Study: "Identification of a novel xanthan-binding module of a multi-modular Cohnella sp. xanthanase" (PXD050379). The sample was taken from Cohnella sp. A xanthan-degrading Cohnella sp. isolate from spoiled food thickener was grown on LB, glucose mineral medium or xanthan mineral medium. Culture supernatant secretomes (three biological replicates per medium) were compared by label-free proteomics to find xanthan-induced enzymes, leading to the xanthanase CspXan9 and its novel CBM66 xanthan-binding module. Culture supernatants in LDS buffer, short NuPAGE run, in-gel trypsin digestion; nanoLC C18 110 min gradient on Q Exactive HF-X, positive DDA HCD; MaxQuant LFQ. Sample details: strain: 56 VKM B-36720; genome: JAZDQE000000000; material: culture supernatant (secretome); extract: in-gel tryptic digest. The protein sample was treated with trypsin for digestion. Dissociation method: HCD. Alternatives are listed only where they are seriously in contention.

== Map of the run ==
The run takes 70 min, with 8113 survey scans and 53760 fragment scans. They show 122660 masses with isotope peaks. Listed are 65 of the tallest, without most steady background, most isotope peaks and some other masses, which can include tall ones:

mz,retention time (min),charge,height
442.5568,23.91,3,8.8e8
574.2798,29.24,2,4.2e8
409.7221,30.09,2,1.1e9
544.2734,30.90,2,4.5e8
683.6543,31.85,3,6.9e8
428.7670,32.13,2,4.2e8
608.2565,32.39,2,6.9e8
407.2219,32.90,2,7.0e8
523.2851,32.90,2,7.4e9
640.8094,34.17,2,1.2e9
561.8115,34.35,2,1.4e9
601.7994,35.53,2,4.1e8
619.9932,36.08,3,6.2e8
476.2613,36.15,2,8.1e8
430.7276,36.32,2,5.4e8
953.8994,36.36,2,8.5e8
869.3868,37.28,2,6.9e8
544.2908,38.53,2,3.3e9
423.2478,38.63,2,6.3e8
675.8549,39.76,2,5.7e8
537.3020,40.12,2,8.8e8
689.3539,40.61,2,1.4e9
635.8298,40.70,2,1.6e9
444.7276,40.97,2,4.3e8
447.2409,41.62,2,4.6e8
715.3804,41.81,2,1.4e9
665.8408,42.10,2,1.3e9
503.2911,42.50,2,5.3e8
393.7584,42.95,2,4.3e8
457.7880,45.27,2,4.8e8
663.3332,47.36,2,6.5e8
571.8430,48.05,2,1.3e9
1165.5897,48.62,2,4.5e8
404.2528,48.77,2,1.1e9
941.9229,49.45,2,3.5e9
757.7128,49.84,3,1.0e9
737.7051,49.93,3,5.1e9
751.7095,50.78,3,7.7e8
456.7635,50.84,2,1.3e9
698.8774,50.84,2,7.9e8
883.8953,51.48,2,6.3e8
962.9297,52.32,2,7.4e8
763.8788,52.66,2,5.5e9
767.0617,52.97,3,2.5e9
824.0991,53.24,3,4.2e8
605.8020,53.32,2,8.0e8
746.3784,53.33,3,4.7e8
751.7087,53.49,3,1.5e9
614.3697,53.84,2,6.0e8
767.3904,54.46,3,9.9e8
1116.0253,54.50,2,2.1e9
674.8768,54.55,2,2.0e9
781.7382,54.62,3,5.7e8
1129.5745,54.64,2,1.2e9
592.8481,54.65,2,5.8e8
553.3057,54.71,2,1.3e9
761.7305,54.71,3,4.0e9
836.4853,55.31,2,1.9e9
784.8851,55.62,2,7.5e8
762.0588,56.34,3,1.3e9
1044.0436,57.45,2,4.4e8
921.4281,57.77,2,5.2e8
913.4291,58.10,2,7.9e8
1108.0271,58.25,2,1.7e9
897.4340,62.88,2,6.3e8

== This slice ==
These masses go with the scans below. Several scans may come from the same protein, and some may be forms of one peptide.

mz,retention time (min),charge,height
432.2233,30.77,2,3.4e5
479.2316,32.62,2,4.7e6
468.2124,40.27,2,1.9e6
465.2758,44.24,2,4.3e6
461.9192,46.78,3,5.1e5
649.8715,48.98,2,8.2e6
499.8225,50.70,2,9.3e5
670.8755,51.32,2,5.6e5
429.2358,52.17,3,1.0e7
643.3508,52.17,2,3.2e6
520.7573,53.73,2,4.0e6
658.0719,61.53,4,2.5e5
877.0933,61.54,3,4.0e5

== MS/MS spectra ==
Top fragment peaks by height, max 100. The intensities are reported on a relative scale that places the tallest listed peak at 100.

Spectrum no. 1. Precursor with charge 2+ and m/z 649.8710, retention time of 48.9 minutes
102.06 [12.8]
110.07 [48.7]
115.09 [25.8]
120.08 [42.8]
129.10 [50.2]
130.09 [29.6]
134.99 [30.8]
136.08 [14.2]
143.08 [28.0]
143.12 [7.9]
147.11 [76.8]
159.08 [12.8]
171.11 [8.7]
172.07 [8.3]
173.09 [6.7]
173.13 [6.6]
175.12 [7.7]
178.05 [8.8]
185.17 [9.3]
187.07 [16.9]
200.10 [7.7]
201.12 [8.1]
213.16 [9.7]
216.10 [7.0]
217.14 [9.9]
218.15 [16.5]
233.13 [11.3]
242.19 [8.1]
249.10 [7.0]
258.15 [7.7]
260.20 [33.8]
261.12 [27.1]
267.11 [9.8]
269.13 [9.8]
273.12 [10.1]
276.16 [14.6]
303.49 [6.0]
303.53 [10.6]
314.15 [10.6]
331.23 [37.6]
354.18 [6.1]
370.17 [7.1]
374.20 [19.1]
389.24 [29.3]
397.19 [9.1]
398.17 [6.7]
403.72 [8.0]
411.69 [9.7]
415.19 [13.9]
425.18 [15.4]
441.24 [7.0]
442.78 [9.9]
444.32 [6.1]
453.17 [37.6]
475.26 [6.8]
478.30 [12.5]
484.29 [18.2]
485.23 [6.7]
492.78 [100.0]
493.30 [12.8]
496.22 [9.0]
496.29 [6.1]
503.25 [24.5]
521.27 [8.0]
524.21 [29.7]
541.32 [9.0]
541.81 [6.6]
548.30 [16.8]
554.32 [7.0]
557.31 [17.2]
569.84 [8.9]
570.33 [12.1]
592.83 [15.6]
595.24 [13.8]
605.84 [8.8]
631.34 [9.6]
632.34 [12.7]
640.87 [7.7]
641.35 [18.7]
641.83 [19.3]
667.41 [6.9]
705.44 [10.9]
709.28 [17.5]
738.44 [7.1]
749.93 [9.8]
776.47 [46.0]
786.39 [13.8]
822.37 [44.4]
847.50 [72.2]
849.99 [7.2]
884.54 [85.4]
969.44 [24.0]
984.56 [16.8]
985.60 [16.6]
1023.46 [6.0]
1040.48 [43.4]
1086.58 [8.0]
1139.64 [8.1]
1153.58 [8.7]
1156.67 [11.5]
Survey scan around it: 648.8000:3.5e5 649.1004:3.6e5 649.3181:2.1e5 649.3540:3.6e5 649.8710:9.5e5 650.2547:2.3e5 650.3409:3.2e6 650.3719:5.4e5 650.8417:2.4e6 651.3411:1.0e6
Sequence: AAGNTPTELLLAK
Chance of being right: 99%
Alternatives: none close
From: Aldolase catalytic domain-containing protein (KB449_06480, A0ABT6TCN5, Cohnella hashimotonis)
Peak assignments: {"imm. E": 102.06, "a2": 115.09, "y1-H2O": 129.10, "y1-NH3": 130.09, "b2": 143.08, "y1": 147.11, "b3": 200.10, "y2-NH3": 201.12, "y2": 218.15, "internal GNT": 273.12, "b4": 314.15, "y3": 331.23, "internal GNTP": 370.17, "b5-H2O": 397.19, "b5-NH3": 398.17, "b5": 415.19, "internal PTEL": 441.24, "y8++": 442.78, "y4": 444.32, "y9-H2O++": 484.29, "y9++": 493.30, "y10-H2O++": 541.32, "y10-NH3++": 541.81, "internal PTELL": 554.32, "y11-H2O++": 569.84, "y11-NH3++": 570.33, "y12-NH3++": 605.84, "precursor-H2O++": 640.87, "precursor-NH3++": 641.35, "internal PTELLL": 667.41, "y8": 884.54, "y9": 985.60, "y11-NH3": 1139.64, "y11": 1156.67}

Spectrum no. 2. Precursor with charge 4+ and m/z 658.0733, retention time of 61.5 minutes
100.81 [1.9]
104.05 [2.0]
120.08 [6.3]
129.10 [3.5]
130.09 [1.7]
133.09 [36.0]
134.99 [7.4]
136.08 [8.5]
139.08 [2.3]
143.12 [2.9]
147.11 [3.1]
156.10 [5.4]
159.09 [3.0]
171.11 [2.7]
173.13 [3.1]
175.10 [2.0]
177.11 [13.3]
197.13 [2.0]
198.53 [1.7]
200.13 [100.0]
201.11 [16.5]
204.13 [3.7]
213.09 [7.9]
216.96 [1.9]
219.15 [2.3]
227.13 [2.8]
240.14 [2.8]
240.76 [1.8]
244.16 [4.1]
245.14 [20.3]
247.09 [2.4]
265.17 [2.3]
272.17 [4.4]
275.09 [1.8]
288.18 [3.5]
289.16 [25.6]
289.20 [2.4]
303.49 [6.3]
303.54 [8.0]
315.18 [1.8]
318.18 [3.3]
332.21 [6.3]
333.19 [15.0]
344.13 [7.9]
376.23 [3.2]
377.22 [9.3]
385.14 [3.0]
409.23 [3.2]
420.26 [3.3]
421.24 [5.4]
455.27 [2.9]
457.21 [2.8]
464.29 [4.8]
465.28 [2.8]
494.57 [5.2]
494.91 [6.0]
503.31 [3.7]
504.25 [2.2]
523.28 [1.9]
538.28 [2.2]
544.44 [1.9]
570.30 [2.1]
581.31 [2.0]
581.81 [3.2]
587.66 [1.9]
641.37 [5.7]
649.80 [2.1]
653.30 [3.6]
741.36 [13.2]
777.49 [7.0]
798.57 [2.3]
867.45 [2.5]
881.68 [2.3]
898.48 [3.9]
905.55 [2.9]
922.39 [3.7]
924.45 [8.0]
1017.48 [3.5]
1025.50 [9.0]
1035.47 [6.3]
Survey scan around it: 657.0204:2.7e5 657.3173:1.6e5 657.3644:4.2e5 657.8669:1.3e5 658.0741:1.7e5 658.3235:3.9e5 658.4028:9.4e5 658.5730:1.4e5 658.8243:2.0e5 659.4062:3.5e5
Sequence: EKEEWGYLIPDMITGTLDEHPR
Chance of being right: 90%
Alternatives: none close
From: Aldolase catalytic domain-containing protein (KB449_06480, A0ABT6TCN5, Cohnella hashimotonis)
Peak assignments: {"imm. M": 104.05, "imm. Y": 136.08, "imm. W": 159.09, "b2-H2O": 240.14, "y2": 272.17, "y3": 409.23, "y13+++": 494.57, "y13+++ isotope": 494.91, "y9-H2O++": 504.25, "y4": 538.28, "y5": 653.30, "y13++": 741.36, "y7": 867.45, "b7": 922.39, "y8": 924.45, "b8-H2O": 1017.48, "y9": 1025.50, "b8": 1035.47}

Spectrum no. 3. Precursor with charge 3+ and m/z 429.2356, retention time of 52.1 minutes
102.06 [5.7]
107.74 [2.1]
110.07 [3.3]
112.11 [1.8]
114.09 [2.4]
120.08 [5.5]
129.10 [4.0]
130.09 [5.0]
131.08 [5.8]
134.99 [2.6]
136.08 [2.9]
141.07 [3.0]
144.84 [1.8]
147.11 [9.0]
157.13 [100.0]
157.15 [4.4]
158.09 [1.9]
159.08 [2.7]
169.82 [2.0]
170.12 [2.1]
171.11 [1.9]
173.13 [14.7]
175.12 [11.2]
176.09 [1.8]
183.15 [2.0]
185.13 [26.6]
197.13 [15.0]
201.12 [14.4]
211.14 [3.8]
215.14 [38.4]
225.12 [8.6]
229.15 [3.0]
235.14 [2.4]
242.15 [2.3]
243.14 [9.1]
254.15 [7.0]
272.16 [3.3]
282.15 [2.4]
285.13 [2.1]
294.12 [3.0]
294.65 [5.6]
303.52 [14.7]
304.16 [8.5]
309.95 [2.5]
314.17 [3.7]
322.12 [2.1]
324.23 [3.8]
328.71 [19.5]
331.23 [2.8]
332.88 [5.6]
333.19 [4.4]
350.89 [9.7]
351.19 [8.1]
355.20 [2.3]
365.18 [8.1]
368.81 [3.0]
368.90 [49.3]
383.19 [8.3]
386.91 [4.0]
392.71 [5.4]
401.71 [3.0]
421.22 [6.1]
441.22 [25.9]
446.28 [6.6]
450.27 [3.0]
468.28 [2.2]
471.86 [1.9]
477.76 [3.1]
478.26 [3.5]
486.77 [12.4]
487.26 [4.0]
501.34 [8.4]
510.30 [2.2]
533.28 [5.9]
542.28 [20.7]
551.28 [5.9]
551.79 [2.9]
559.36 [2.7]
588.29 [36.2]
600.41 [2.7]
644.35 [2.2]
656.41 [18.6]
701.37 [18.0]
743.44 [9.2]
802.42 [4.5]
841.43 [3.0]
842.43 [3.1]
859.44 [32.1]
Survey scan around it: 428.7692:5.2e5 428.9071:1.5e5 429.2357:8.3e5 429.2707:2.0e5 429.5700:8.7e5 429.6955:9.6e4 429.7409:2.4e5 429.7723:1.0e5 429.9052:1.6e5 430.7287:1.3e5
Sequence: AIELGTLFHER
Chance of being right: 99%
Alternatives: none close
From: Aldolase catalytic domain-containing protein (KB449_06480, A0ABT6TCN5, Cohnella hashimotonis)
Peak assignments: {"imm. E": 102.06, "imm. H": 110.07, "imm. F": 120.08, "internal GT-CO": 131.08, "internal GT-H2O": 141.07, "a2": 157.13, "y1-NH3": 158.09, "internal GT": 159.08, "internal LG": 171.11, "y1": 175.12, "b2": 185.13, "internal TL-H2O": 197.13, "internal TL": 215.14, "internal IE-H2O": 225.12, "internal IE": 243.14, "internal LGT-H2O": 254.15, "internal LGT": 272.16, "internal FH": 285.13, "y4++": 294.65, "y2": 304.16, "b3": 314.17, "y5++": 351.19, "y6-H2O++": 392.71, "y6++": 401.71, "y7-H2O++": 421.22, "y3": 441.22, "y8-H2O++": 477.76, "y8-H2O++ isotope": 478.26, "y8++": 486.77, "y9-H2O++": 542.28, "y9++": 551.28, "y4": 588.29, "y5": 701.37, "y6": 802.42, "y7-H2O": 841.43, "y7-H2O isotope": 842.43, "y7": 859.44}

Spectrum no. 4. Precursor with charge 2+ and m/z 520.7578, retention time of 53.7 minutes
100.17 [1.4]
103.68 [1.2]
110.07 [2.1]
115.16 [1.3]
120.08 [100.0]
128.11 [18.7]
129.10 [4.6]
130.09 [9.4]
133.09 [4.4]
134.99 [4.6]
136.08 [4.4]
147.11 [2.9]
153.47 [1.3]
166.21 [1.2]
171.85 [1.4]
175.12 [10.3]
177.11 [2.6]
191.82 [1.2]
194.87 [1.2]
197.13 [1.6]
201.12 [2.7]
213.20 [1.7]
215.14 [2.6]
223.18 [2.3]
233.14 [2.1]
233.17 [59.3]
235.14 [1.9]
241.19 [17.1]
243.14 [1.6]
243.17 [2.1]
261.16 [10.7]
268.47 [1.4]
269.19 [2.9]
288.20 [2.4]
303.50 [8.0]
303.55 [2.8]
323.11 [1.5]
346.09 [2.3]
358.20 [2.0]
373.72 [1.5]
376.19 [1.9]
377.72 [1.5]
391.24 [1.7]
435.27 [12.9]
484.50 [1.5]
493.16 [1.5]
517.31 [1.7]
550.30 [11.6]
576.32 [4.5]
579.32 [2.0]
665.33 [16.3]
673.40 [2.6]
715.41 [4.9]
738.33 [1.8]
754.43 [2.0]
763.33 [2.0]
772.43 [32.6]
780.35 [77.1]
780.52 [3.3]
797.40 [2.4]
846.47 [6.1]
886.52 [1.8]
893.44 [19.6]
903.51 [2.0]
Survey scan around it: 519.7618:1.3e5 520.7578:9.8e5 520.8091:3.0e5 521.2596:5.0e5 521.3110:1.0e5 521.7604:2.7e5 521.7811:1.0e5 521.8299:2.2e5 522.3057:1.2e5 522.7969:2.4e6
Sequence: FLDDDFLR
Chance of being right: 99%
Alternatives: none close
From: Aldolase catalytic domain-containing protein (KB449_06480, A0ABT6TCN5, Cohnella hashimotonis)
Peak assignments: {"imm. F": 120.08, "y1": 175.12, "a2": 233.17, "b2": 261.16, "y2": 288.20, "internal DDD": 346.09, "b3": 376.19, "y3": 435.27, "internal DDDF": 493.16, "y4": 550.30, "y5": 665.33, "y6-NH3": 763.33, "y6": 780.35, "y7": 893.44}

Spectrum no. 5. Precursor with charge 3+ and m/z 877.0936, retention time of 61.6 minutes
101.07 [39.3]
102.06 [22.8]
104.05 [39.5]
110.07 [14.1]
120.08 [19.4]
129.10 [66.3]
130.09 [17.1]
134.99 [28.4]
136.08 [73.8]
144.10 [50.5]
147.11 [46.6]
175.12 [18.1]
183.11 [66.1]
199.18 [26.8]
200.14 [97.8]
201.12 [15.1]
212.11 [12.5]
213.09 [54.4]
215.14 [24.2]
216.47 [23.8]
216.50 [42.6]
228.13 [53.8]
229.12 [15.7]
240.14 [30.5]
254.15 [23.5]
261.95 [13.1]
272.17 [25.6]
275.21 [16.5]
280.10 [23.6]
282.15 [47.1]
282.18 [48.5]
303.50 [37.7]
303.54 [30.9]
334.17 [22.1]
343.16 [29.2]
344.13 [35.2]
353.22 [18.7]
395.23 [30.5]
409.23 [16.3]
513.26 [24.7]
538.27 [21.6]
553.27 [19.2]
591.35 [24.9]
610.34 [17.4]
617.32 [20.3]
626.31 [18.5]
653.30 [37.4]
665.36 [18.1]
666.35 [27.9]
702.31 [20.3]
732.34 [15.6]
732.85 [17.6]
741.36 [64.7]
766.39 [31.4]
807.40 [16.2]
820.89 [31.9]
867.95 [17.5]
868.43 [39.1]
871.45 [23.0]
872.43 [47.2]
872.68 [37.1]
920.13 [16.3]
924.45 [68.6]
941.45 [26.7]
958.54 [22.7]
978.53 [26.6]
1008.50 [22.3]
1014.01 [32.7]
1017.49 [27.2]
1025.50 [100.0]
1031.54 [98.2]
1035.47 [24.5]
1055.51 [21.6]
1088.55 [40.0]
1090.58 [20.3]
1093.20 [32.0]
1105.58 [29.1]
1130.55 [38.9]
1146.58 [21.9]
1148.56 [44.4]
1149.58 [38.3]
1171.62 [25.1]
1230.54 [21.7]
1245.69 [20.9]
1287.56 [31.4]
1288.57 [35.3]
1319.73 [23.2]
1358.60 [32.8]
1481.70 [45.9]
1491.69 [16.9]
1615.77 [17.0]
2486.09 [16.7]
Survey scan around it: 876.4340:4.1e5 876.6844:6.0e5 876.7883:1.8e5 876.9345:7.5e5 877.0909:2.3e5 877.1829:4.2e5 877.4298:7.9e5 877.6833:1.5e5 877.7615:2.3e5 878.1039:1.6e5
Same neutral mass as scan 2, in a different charge state and at about the same time. The peaks in common include that scan's b8, y2, y3, y4, y5, y8, y9 and y13++.
Sequence: EKEEWGYLIPDMITGTLDEHPR
Chance of being right: 98%
Alternatives: none close
From: Aldolase catalytic domain-containing protein (KB449_06480, A0ABT6TCN5, Cohnella hashimotonis)
Peak assignments: {"a1": 102.06, "imm. M": 104.05, "imm. H": 110.07, "imm. Y": 136.08, "y1": 175.12, "b2-H2O": 240.14, "y2": 272.17, "internal GYL": 334.17, "internal PDM": 344.13, "y3": 409.23, "y9++": 513.26, "y4": 538.27, "y11-H2O++": 626.31, "y5": 653.30, "b5": 702.31, "y13-NH3++": 732.85, "y13++": 741.36, "y6": 766.39, "y8": 924.45, "y9": 1025.50, "b8": 1035.47, "b9-H2O": 1130.55, "b9": 1148.56, "y13": 1481.70, "b12": 1491.69}

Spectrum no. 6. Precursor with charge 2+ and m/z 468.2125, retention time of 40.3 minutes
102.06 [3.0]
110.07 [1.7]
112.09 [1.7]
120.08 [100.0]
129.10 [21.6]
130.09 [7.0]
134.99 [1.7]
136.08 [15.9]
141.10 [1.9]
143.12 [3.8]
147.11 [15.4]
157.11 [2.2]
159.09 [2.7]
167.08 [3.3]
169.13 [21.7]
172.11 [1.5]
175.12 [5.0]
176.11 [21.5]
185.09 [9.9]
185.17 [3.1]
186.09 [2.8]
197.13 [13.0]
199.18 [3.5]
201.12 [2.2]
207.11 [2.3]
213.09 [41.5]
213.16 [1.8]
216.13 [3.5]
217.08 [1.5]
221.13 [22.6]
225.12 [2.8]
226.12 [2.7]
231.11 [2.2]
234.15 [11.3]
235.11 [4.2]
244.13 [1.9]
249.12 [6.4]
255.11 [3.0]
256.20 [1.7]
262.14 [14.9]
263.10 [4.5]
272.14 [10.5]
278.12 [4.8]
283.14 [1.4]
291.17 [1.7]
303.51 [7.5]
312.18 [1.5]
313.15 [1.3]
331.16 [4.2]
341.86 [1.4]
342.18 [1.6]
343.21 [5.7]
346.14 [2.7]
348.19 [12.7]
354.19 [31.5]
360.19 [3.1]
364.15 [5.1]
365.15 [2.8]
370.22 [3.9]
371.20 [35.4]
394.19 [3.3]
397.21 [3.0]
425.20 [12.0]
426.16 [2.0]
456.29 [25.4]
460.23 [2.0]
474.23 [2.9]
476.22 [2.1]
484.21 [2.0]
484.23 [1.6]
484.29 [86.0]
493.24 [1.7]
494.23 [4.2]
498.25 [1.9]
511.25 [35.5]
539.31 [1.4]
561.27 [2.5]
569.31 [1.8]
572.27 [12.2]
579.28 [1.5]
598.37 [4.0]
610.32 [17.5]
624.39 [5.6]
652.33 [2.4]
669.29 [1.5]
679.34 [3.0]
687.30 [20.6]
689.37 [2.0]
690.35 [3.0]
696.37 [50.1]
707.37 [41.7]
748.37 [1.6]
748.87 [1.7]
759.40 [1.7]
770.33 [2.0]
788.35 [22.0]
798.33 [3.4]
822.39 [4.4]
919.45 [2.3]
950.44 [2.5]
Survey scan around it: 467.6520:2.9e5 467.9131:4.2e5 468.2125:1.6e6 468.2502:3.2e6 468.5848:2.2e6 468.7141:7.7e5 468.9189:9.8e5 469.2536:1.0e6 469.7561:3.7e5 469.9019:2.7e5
Sequence: FTDFYDK
Chance of being right: 99%
Alternatives: none close
From: Aldolase catalytic domain-containing protein (KB449_06480, A0ABT6TCN5, Cohnella hashimotonis)
Peak assignments: {"imm. F": 120.08, "y1-H2O": 129.10, "y1-NH3": 130.09, "imm. Y": 136.08, "y1": 147.11, "a2": 221.13, "b2-H2O": 231.11, "y2-H2O": 244.13, "b2": 249.12, "y2": 262.14, "b3-H2O": 346.14, "b3": 364.15, "y3": 425.20, "y4": 572.27, "y5-H2O": 669.29, "y5": 687.30, "y6-H2O": 770.33, "y6": 788.35}

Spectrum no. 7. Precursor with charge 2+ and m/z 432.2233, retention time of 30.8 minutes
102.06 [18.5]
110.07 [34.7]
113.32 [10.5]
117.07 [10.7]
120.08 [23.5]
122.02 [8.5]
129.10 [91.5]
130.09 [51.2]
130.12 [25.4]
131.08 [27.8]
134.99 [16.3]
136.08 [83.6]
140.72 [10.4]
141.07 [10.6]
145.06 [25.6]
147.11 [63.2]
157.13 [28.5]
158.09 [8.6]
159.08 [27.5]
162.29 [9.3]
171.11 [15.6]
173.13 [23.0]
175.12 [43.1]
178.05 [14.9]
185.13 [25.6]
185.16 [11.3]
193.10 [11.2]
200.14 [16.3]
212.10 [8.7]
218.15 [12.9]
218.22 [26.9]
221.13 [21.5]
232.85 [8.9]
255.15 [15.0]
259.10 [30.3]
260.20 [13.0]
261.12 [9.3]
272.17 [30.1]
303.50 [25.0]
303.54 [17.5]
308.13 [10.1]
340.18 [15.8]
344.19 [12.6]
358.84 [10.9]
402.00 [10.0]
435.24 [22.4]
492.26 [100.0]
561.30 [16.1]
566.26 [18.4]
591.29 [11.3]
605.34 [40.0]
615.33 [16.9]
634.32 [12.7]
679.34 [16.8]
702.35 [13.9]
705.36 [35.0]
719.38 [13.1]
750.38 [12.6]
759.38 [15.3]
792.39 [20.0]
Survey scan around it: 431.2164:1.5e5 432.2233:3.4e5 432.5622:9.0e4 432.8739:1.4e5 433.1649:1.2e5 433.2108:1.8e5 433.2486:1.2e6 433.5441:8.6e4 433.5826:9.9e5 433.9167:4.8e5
Sequence: SGNLGYPR
Chance of being right: 99%
Alternatives: none close
From: 5-methyltetrahydropteroyltriglutamate--homocysteine methyltransferase (metE, A0ABT6TE41, Cohnella hashimotonis)
Peak assignments: {"a2": 117.07, "imm. Y": 136.08, "b2": 145.06, "y1-NH3": 158.09, "y1": 175.12, "y2-NH3": 255.15, "b3": 259.10, "y2": 272.17, "y3": 435.24, "y4": 492.26, "y5": 605.34, "y6-NH3": 702.35, "y6": 719.38, "y7-NH3": 759.38}

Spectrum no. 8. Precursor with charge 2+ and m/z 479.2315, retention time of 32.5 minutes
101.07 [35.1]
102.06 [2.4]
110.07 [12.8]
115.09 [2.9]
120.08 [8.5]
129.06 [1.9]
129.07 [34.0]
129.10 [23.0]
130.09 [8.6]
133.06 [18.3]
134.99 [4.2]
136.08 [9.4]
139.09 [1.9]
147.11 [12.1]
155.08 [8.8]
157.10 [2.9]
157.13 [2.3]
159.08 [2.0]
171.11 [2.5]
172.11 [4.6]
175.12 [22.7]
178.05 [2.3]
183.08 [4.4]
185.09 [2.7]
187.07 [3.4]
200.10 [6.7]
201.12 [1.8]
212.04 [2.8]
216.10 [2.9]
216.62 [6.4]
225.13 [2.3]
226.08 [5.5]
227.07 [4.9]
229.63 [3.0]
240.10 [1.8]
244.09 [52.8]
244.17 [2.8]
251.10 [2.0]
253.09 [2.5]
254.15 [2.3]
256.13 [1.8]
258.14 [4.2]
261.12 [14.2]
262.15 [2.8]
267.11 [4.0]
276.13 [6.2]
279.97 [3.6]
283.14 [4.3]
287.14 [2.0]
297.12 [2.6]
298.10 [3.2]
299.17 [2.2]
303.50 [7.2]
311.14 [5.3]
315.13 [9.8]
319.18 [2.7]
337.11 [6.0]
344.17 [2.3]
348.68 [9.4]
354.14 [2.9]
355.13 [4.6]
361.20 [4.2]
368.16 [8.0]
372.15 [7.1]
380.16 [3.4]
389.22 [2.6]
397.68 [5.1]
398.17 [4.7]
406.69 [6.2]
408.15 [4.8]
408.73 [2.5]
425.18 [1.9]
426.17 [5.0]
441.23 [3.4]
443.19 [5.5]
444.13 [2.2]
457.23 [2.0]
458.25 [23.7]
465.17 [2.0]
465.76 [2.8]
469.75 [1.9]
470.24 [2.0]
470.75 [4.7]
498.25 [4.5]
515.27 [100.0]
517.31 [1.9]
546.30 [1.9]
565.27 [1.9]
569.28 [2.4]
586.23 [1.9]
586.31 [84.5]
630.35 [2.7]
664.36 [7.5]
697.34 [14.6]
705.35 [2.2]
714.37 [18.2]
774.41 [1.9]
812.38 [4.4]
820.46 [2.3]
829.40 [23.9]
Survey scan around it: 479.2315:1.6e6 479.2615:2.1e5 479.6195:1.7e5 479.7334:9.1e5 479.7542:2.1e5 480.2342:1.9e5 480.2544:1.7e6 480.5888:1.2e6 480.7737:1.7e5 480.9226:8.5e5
Sequence: GADQAGPWR
Chance of being right: 99%
Alternatives: none close
From: Aldolase catalytic domain-containing protein (KB449_06480, A0ABT6TCN5, Cohnella hashimotonis)
Peak assignments: {"a2": 101.07, "b2": 129.07, "internal GP": 155.08, "internal AD-CO": 159.08, "internal QA-CO": 172.11, "y1": 175.12, "internal AD": 187.07, "internal QA": 200.10, "a3": 216.10, "b3-H2O": 226.08, "b3": 244.09, "y4++": 258.14, "internal ADQ": 315.13, "b4-H2O": 354.14, "b4-NH3": 355.13, "y2": 361.20, "b4": 372.15, "y7-NH3++": 406.69, "b5-H2O": 425.18, "b5-NH3": 426.17, "y3-NH3": 441.23, "b5": 443.19, "y3": 458.25, "y4-NH3": 498.25, "y4": 515.27, "y5-NH3": 569.28, "y5": 586.31, "y6-NH3": 697.34, "y6": 714.37, "y7-NH3": 812.38, "y7": 829.40}

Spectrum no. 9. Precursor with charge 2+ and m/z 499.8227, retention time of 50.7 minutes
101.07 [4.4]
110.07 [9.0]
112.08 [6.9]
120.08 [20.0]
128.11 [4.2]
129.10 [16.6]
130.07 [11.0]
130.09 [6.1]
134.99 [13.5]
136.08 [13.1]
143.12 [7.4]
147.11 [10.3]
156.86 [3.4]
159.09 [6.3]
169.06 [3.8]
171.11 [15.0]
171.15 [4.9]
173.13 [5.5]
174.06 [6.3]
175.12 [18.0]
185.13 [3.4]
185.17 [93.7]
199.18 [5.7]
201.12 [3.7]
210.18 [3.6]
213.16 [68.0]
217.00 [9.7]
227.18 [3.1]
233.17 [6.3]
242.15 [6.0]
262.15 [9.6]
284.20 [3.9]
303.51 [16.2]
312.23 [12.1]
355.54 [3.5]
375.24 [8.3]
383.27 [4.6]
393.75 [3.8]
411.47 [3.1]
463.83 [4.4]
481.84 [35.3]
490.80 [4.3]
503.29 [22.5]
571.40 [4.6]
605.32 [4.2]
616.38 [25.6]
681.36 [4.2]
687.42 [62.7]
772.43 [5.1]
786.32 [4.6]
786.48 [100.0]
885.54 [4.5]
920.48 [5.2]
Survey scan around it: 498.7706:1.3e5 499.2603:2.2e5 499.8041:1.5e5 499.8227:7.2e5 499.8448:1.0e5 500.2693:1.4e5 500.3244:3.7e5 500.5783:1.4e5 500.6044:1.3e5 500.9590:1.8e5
Sequence: LVVALQLSR
Chance of being right: 99%
Alternatives: none close
From: YojF family protein (KB449_22210, A0ABT6TPC5, Cohnella hashimotonis)
Peak assignments: {"imm. Q": 101.07, "internal VA-CO": 143.12, "internal VA": 171.11, "internal LS-CO": 173.13, "y1": 175.12, "a2": 185.17, "internal LS": 201.12, "b2": 213.16, "internal LQ": 242.15, "y2": 262.15, "internal VAL": 284.20, "b3": 312.23, "y3": 375.24, "b4": 383.27, "y7++": 393.75, "y4": 503.29, "y5": 616.38, "y6": 687.42, "y7": 786.48}

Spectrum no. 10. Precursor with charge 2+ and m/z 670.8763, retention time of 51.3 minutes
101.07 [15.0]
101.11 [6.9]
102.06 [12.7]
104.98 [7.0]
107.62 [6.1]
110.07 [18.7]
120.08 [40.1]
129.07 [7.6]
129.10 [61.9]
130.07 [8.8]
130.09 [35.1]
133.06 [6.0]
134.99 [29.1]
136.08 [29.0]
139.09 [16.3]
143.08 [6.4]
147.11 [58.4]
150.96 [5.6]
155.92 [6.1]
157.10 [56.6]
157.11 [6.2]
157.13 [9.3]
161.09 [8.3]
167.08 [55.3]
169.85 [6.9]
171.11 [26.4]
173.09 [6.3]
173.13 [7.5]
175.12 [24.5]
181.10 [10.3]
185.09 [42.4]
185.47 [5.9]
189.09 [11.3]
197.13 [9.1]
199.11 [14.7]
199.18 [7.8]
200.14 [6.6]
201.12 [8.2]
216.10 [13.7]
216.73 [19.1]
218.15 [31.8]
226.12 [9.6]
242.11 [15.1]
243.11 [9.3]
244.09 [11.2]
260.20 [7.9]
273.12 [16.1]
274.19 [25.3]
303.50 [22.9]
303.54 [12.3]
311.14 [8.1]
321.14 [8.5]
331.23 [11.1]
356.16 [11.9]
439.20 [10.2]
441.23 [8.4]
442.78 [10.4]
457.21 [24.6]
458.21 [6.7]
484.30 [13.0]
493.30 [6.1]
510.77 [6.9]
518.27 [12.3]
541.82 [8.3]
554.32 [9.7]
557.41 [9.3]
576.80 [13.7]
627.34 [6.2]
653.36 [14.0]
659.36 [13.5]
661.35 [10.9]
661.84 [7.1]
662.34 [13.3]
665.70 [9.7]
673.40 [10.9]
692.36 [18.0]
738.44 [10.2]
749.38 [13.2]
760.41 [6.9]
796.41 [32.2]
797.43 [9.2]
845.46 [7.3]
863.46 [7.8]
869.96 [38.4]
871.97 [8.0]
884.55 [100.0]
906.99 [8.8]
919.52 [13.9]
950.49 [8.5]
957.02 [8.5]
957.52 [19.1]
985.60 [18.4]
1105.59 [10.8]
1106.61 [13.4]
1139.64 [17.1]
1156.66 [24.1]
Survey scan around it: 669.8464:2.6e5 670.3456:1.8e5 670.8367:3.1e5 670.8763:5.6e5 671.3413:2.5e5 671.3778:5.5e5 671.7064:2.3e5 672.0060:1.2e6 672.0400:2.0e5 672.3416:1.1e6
Relative to scan 1, the neutral mass is about 42.01 Da heavier. The peaks in common include scan 1's y1, y2, y3, y8, y8++, y9, y9++ and y11. Shifted by that mass: scan 1's b2 to 185.09, b3 to 242.11, b4 to 356.16, b5 to 457.21.
Sequence: (+42.01)-AAGNTPTELLLAK
Chance of being right: 80%
Alternatives: none of these (20%)
From: Aldolase catalytic domain-containing protein (KB449_06480, A0ABT6TCN5, Cohnella hashimotonis), if the peptide is right
Peak assignments: {"imm. K": 101.11, "imm. E": 102.06, "y1-H2O": 129.10, "y1-NH3": 130.09, "y1": 147.11, "a2": 157.10, "b2-H2O": 167.08, "b2": 185.09, "y2-H2O": 200.14, "y2-NH3": 201.12, "y2": 218.15, "b3": 242.11, "internal AGN": 243.11, "internal GNT": 273.12, "y3": 331.23, "b4": 356.16, "b5-H2O": 439.20, "y8++": 442.78, "b5": 457.21, "y9-H2O++": 484.30, "y9++": 493.30, "internal PTELL": 554.32, "y5": 557.41, "y8": 884.55, "y9": 985.60, "b11-H2O": 1105.59, "y11-NH3": 1139.64, "y11": 1156.66}

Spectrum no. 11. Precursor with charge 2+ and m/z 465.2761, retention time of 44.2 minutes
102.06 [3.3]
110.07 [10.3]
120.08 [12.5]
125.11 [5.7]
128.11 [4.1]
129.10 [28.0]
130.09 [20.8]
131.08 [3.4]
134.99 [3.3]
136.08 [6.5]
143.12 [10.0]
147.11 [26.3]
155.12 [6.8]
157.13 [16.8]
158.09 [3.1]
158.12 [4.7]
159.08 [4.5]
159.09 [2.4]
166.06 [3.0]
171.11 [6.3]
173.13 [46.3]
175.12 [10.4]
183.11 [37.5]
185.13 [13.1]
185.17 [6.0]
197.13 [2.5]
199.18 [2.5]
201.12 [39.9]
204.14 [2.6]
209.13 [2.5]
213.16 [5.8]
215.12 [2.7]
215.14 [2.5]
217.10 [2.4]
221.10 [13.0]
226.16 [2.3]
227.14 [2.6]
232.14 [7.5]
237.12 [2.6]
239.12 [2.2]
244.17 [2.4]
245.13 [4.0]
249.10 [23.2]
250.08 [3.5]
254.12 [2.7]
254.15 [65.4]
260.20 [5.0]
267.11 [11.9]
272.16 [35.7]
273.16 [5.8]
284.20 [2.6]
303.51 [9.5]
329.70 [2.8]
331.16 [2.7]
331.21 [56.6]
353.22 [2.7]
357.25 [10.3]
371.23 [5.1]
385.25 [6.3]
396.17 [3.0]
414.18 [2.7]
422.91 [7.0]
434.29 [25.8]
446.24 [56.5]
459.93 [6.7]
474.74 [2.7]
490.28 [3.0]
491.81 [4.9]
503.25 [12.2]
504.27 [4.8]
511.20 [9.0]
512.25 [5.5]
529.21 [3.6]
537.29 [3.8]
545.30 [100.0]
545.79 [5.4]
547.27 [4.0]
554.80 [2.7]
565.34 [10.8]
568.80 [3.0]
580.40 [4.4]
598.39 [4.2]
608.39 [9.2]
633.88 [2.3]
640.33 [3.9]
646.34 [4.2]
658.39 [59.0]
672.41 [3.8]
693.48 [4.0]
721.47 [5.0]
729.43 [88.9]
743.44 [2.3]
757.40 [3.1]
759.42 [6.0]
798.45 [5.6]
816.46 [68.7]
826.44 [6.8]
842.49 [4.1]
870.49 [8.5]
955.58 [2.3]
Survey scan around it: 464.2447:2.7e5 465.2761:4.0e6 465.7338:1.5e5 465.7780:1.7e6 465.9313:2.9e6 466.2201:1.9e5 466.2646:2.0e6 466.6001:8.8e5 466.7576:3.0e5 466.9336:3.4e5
Sequence: LSALVDVGR
Chance of being right: 99%
Alternatives: none close
From: Aldolase catalytic domain-containing protein (KB449_06480, A0ABT6TCN5, Cohnella hashimotonis)
Peak assignments: {"internal SA-CO": 131.08, "internal AL-CO": 157.13, "y1-NH3": 158.09, "internal SA": 159.08, "a2": 173.13, "y1": 175.12, "b2-H2O": 183.11, "internal AL": 185.13, "internal LV-CO": 185.17, "b2": 201.12, "internal LV": 213.16, "y2-NH3": 215.12, "y2": 232.14, "a3": 244.17, "b3-H2O": 254.15, "b3": 272.16, "y5++": 273.16, "internal ALV": 284.20, "y6++": 329.70, "y3": 331.21, "a4": 357.25, "internal SALV": 371.23, "b4": 385.25, "y4": 446.24, "y5": 545.30, "y6": 658.39, "y7": 729.43, "y8-H2O": 798.45, "y8": 816.46}

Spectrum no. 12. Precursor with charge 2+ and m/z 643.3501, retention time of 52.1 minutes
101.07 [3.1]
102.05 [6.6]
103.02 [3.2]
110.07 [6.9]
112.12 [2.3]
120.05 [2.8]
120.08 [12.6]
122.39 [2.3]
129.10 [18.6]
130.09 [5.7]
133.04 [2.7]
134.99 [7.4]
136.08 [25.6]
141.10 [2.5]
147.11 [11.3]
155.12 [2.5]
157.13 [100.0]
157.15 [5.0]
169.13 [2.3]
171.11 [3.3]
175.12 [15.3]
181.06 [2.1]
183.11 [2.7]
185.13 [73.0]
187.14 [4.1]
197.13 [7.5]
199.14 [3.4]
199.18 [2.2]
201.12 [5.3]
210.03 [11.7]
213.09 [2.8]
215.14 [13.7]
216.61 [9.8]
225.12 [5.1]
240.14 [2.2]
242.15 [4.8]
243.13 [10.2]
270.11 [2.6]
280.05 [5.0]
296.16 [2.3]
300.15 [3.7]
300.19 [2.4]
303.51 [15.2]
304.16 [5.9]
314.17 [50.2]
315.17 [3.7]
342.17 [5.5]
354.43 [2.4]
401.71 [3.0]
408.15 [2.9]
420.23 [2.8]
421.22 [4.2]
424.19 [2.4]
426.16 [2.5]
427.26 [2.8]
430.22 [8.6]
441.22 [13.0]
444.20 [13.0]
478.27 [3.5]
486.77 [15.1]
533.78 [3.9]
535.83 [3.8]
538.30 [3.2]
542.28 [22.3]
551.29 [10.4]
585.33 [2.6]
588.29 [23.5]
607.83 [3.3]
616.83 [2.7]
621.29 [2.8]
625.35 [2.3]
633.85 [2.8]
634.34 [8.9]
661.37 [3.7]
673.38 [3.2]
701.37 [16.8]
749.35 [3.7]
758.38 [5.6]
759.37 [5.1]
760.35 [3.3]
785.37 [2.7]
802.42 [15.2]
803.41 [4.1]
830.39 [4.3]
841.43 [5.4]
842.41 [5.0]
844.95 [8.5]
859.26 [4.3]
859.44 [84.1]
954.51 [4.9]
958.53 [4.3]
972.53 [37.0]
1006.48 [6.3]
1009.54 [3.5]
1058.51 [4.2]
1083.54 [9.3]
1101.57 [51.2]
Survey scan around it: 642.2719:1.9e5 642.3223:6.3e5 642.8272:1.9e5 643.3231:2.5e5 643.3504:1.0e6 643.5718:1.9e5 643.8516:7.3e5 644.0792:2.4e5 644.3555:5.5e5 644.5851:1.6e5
Same neutral mass as scan 3, in a different charge state and at about the same time. Recurring here: scan 3's y3, y4, y5, y6, y6++, y7, y8++ and y9++.
Sequence: AIELGTLFHER
Chance of being right: 99%
Alternatives: none close
From: Aldolase catalytic domain-containing protein (KB449_06480, A0ABT6TCN5, Cohnella hashimotonis)
Peak assignments: {"imm. E": 102.05, "imm. H": 110.07, "imm. F": 120.08, "a2": 157.13, "internal LG": 171.11, "y1": 175.12, "b2": 185.13, "internal TL-CO": 187.14, "internal TL-H2O": 197.13, "internal TL": 215.14, "internal IE-H2O": 225.12, "internal IE": 243.13, "b3-H2O": 296.16, "internal ELG": 300.15, "y2": 304.16, "b3": 314.17, "y6++": 401.71, "y7-H2O++": 421.22, "y3-NH3": 424.19, "b4": 427.26, "y7++": 430.22, "y3": 441.22, "y8++": 486.77, "y9-H2O++": 542.28, "y9++": 551.29, "b6": 585.33, "y4": 588.29, "y10++": 607.83, "precursor-H2O++": 634.34, "y5": 701.37, "y6": 802.42, "y7-H2O": 841.43, "y7-NH3": 842.41, "y7": 859.44, "y8-H2O": 954.51, "y8": 972.53, "y9-H2O": 1083.54, "y9": 1101.57}

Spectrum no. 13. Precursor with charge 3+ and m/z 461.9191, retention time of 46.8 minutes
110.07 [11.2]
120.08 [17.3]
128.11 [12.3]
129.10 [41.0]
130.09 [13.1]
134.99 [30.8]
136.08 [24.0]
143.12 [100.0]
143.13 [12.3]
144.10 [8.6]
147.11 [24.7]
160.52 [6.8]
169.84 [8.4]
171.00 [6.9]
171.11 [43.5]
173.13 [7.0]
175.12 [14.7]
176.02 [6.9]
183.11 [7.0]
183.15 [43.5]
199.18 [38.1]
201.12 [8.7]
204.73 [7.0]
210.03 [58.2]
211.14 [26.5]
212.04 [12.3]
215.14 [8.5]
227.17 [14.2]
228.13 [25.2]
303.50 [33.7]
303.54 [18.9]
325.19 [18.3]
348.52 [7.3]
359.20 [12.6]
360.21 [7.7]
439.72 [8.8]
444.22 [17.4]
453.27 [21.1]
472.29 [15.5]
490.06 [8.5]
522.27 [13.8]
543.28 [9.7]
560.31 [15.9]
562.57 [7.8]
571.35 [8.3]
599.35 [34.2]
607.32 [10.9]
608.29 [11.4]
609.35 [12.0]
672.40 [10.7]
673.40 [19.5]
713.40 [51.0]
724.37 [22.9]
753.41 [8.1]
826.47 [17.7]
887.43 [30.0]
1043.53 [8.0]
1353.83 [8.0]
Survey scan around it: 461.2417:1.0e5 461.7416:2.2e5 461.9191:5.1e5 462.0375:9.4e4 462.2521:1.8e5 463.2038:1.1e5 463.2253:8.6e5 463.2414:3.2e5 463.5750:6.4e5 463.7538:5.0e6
Sequence: GIGLGVYDIHSPR
Chance of being right: 98%
Alternatives: none close
From: 5-methyltetrahydropteroyltriglutamate--homocysteine methyltransferase (metE, A0ABT6TE41, Cohnella hashimotonis)
Peak assignments: {"imm. H": 110.07, "imm. Y": 136.08, "a2": 143.12, "b2": 171.11, "y1": 175.12, "b3": 228.13, "y3": 359.20, "y7++": 444.22, "y9++": 522.27, "y11++": 607.32, "y5": 609.35, "y6": 724.37, "y7": 887.43, "y9": 1043.53}

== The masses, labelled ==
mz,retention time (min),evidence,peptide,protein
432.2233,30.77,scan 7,SGNLGYPR,metE
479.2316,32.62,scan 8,GADQAGPWR,Aldolase catalytic domain-containing protein (A0ABT6TCN5)
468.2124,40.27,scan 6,FTDFYDK,Aldolase catalytic domain-containing protein (A0ABT6TCN5)
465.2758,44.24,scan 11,LSALVDVGR,Aldolase catalytic domain-containing protein (A0ABT6TCN5)
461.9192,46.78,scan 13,GIGLGVYDIHSPR,metE
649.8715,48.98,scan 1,AAGNTPTELLLAK,Aldolase catalytic domain-containing protein (A0ABT6TCN5)
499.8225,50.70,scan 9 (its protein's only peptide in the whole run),LVVALQLSR,YojF family protein (A0ABT6TPC5) (rests on one peptide)
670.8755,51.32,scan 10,(+42.01)-AAGNTPTELLLAK (uncertain),"Aldolase catalytic domain-containing protein (A0ABT6TCN5), if the peptide is right"
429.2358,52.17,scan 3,AIELGTLFHER,Aldolase catalytic domain-containing protein (A0ABT6TCN5)
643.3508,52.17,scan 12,AIELGTLFHER,Aldolase catalytic domain-containing protein (A0ABT6TCN5)
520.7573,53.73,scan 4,FLDDDFLR,Aldolase catalytic domain-containing protein (A0ABT6TCN5)
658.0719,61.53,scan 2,EKEEWGYLIPDMITGTLDEHPR,Aldolase catalytic domain-containing protein (A0ABT6TCN5)
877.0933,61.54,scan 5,EKEEWGYLIPDMITGTLDEHPR,Aldolase catalytic domain-containing protein (A0ABT6TCN5)

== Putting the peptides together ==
- Scans 1, 2, 3, 4, 5, 6, 8, 11 and 12: 7 peptides of Aldolase catalytic domain-containing protein (KB449_06480, A0ABT6TCN5, Cohnella hashimotonis). These scans cover residues 61-77, 88-96, 125-135, 235-247, 271-292 and 306-312 of its 322 residues. Scan 10 may belong here too.
- Scans 7 and 13: 2 peptides of 5-methyltetrahydropteroyltriglutamate--homocysteine methyltransferase (metE, A0ABT6TE41, Cohnella hashimotonis). These scans cover residues 3-10 and 689-701 of its 763 residues.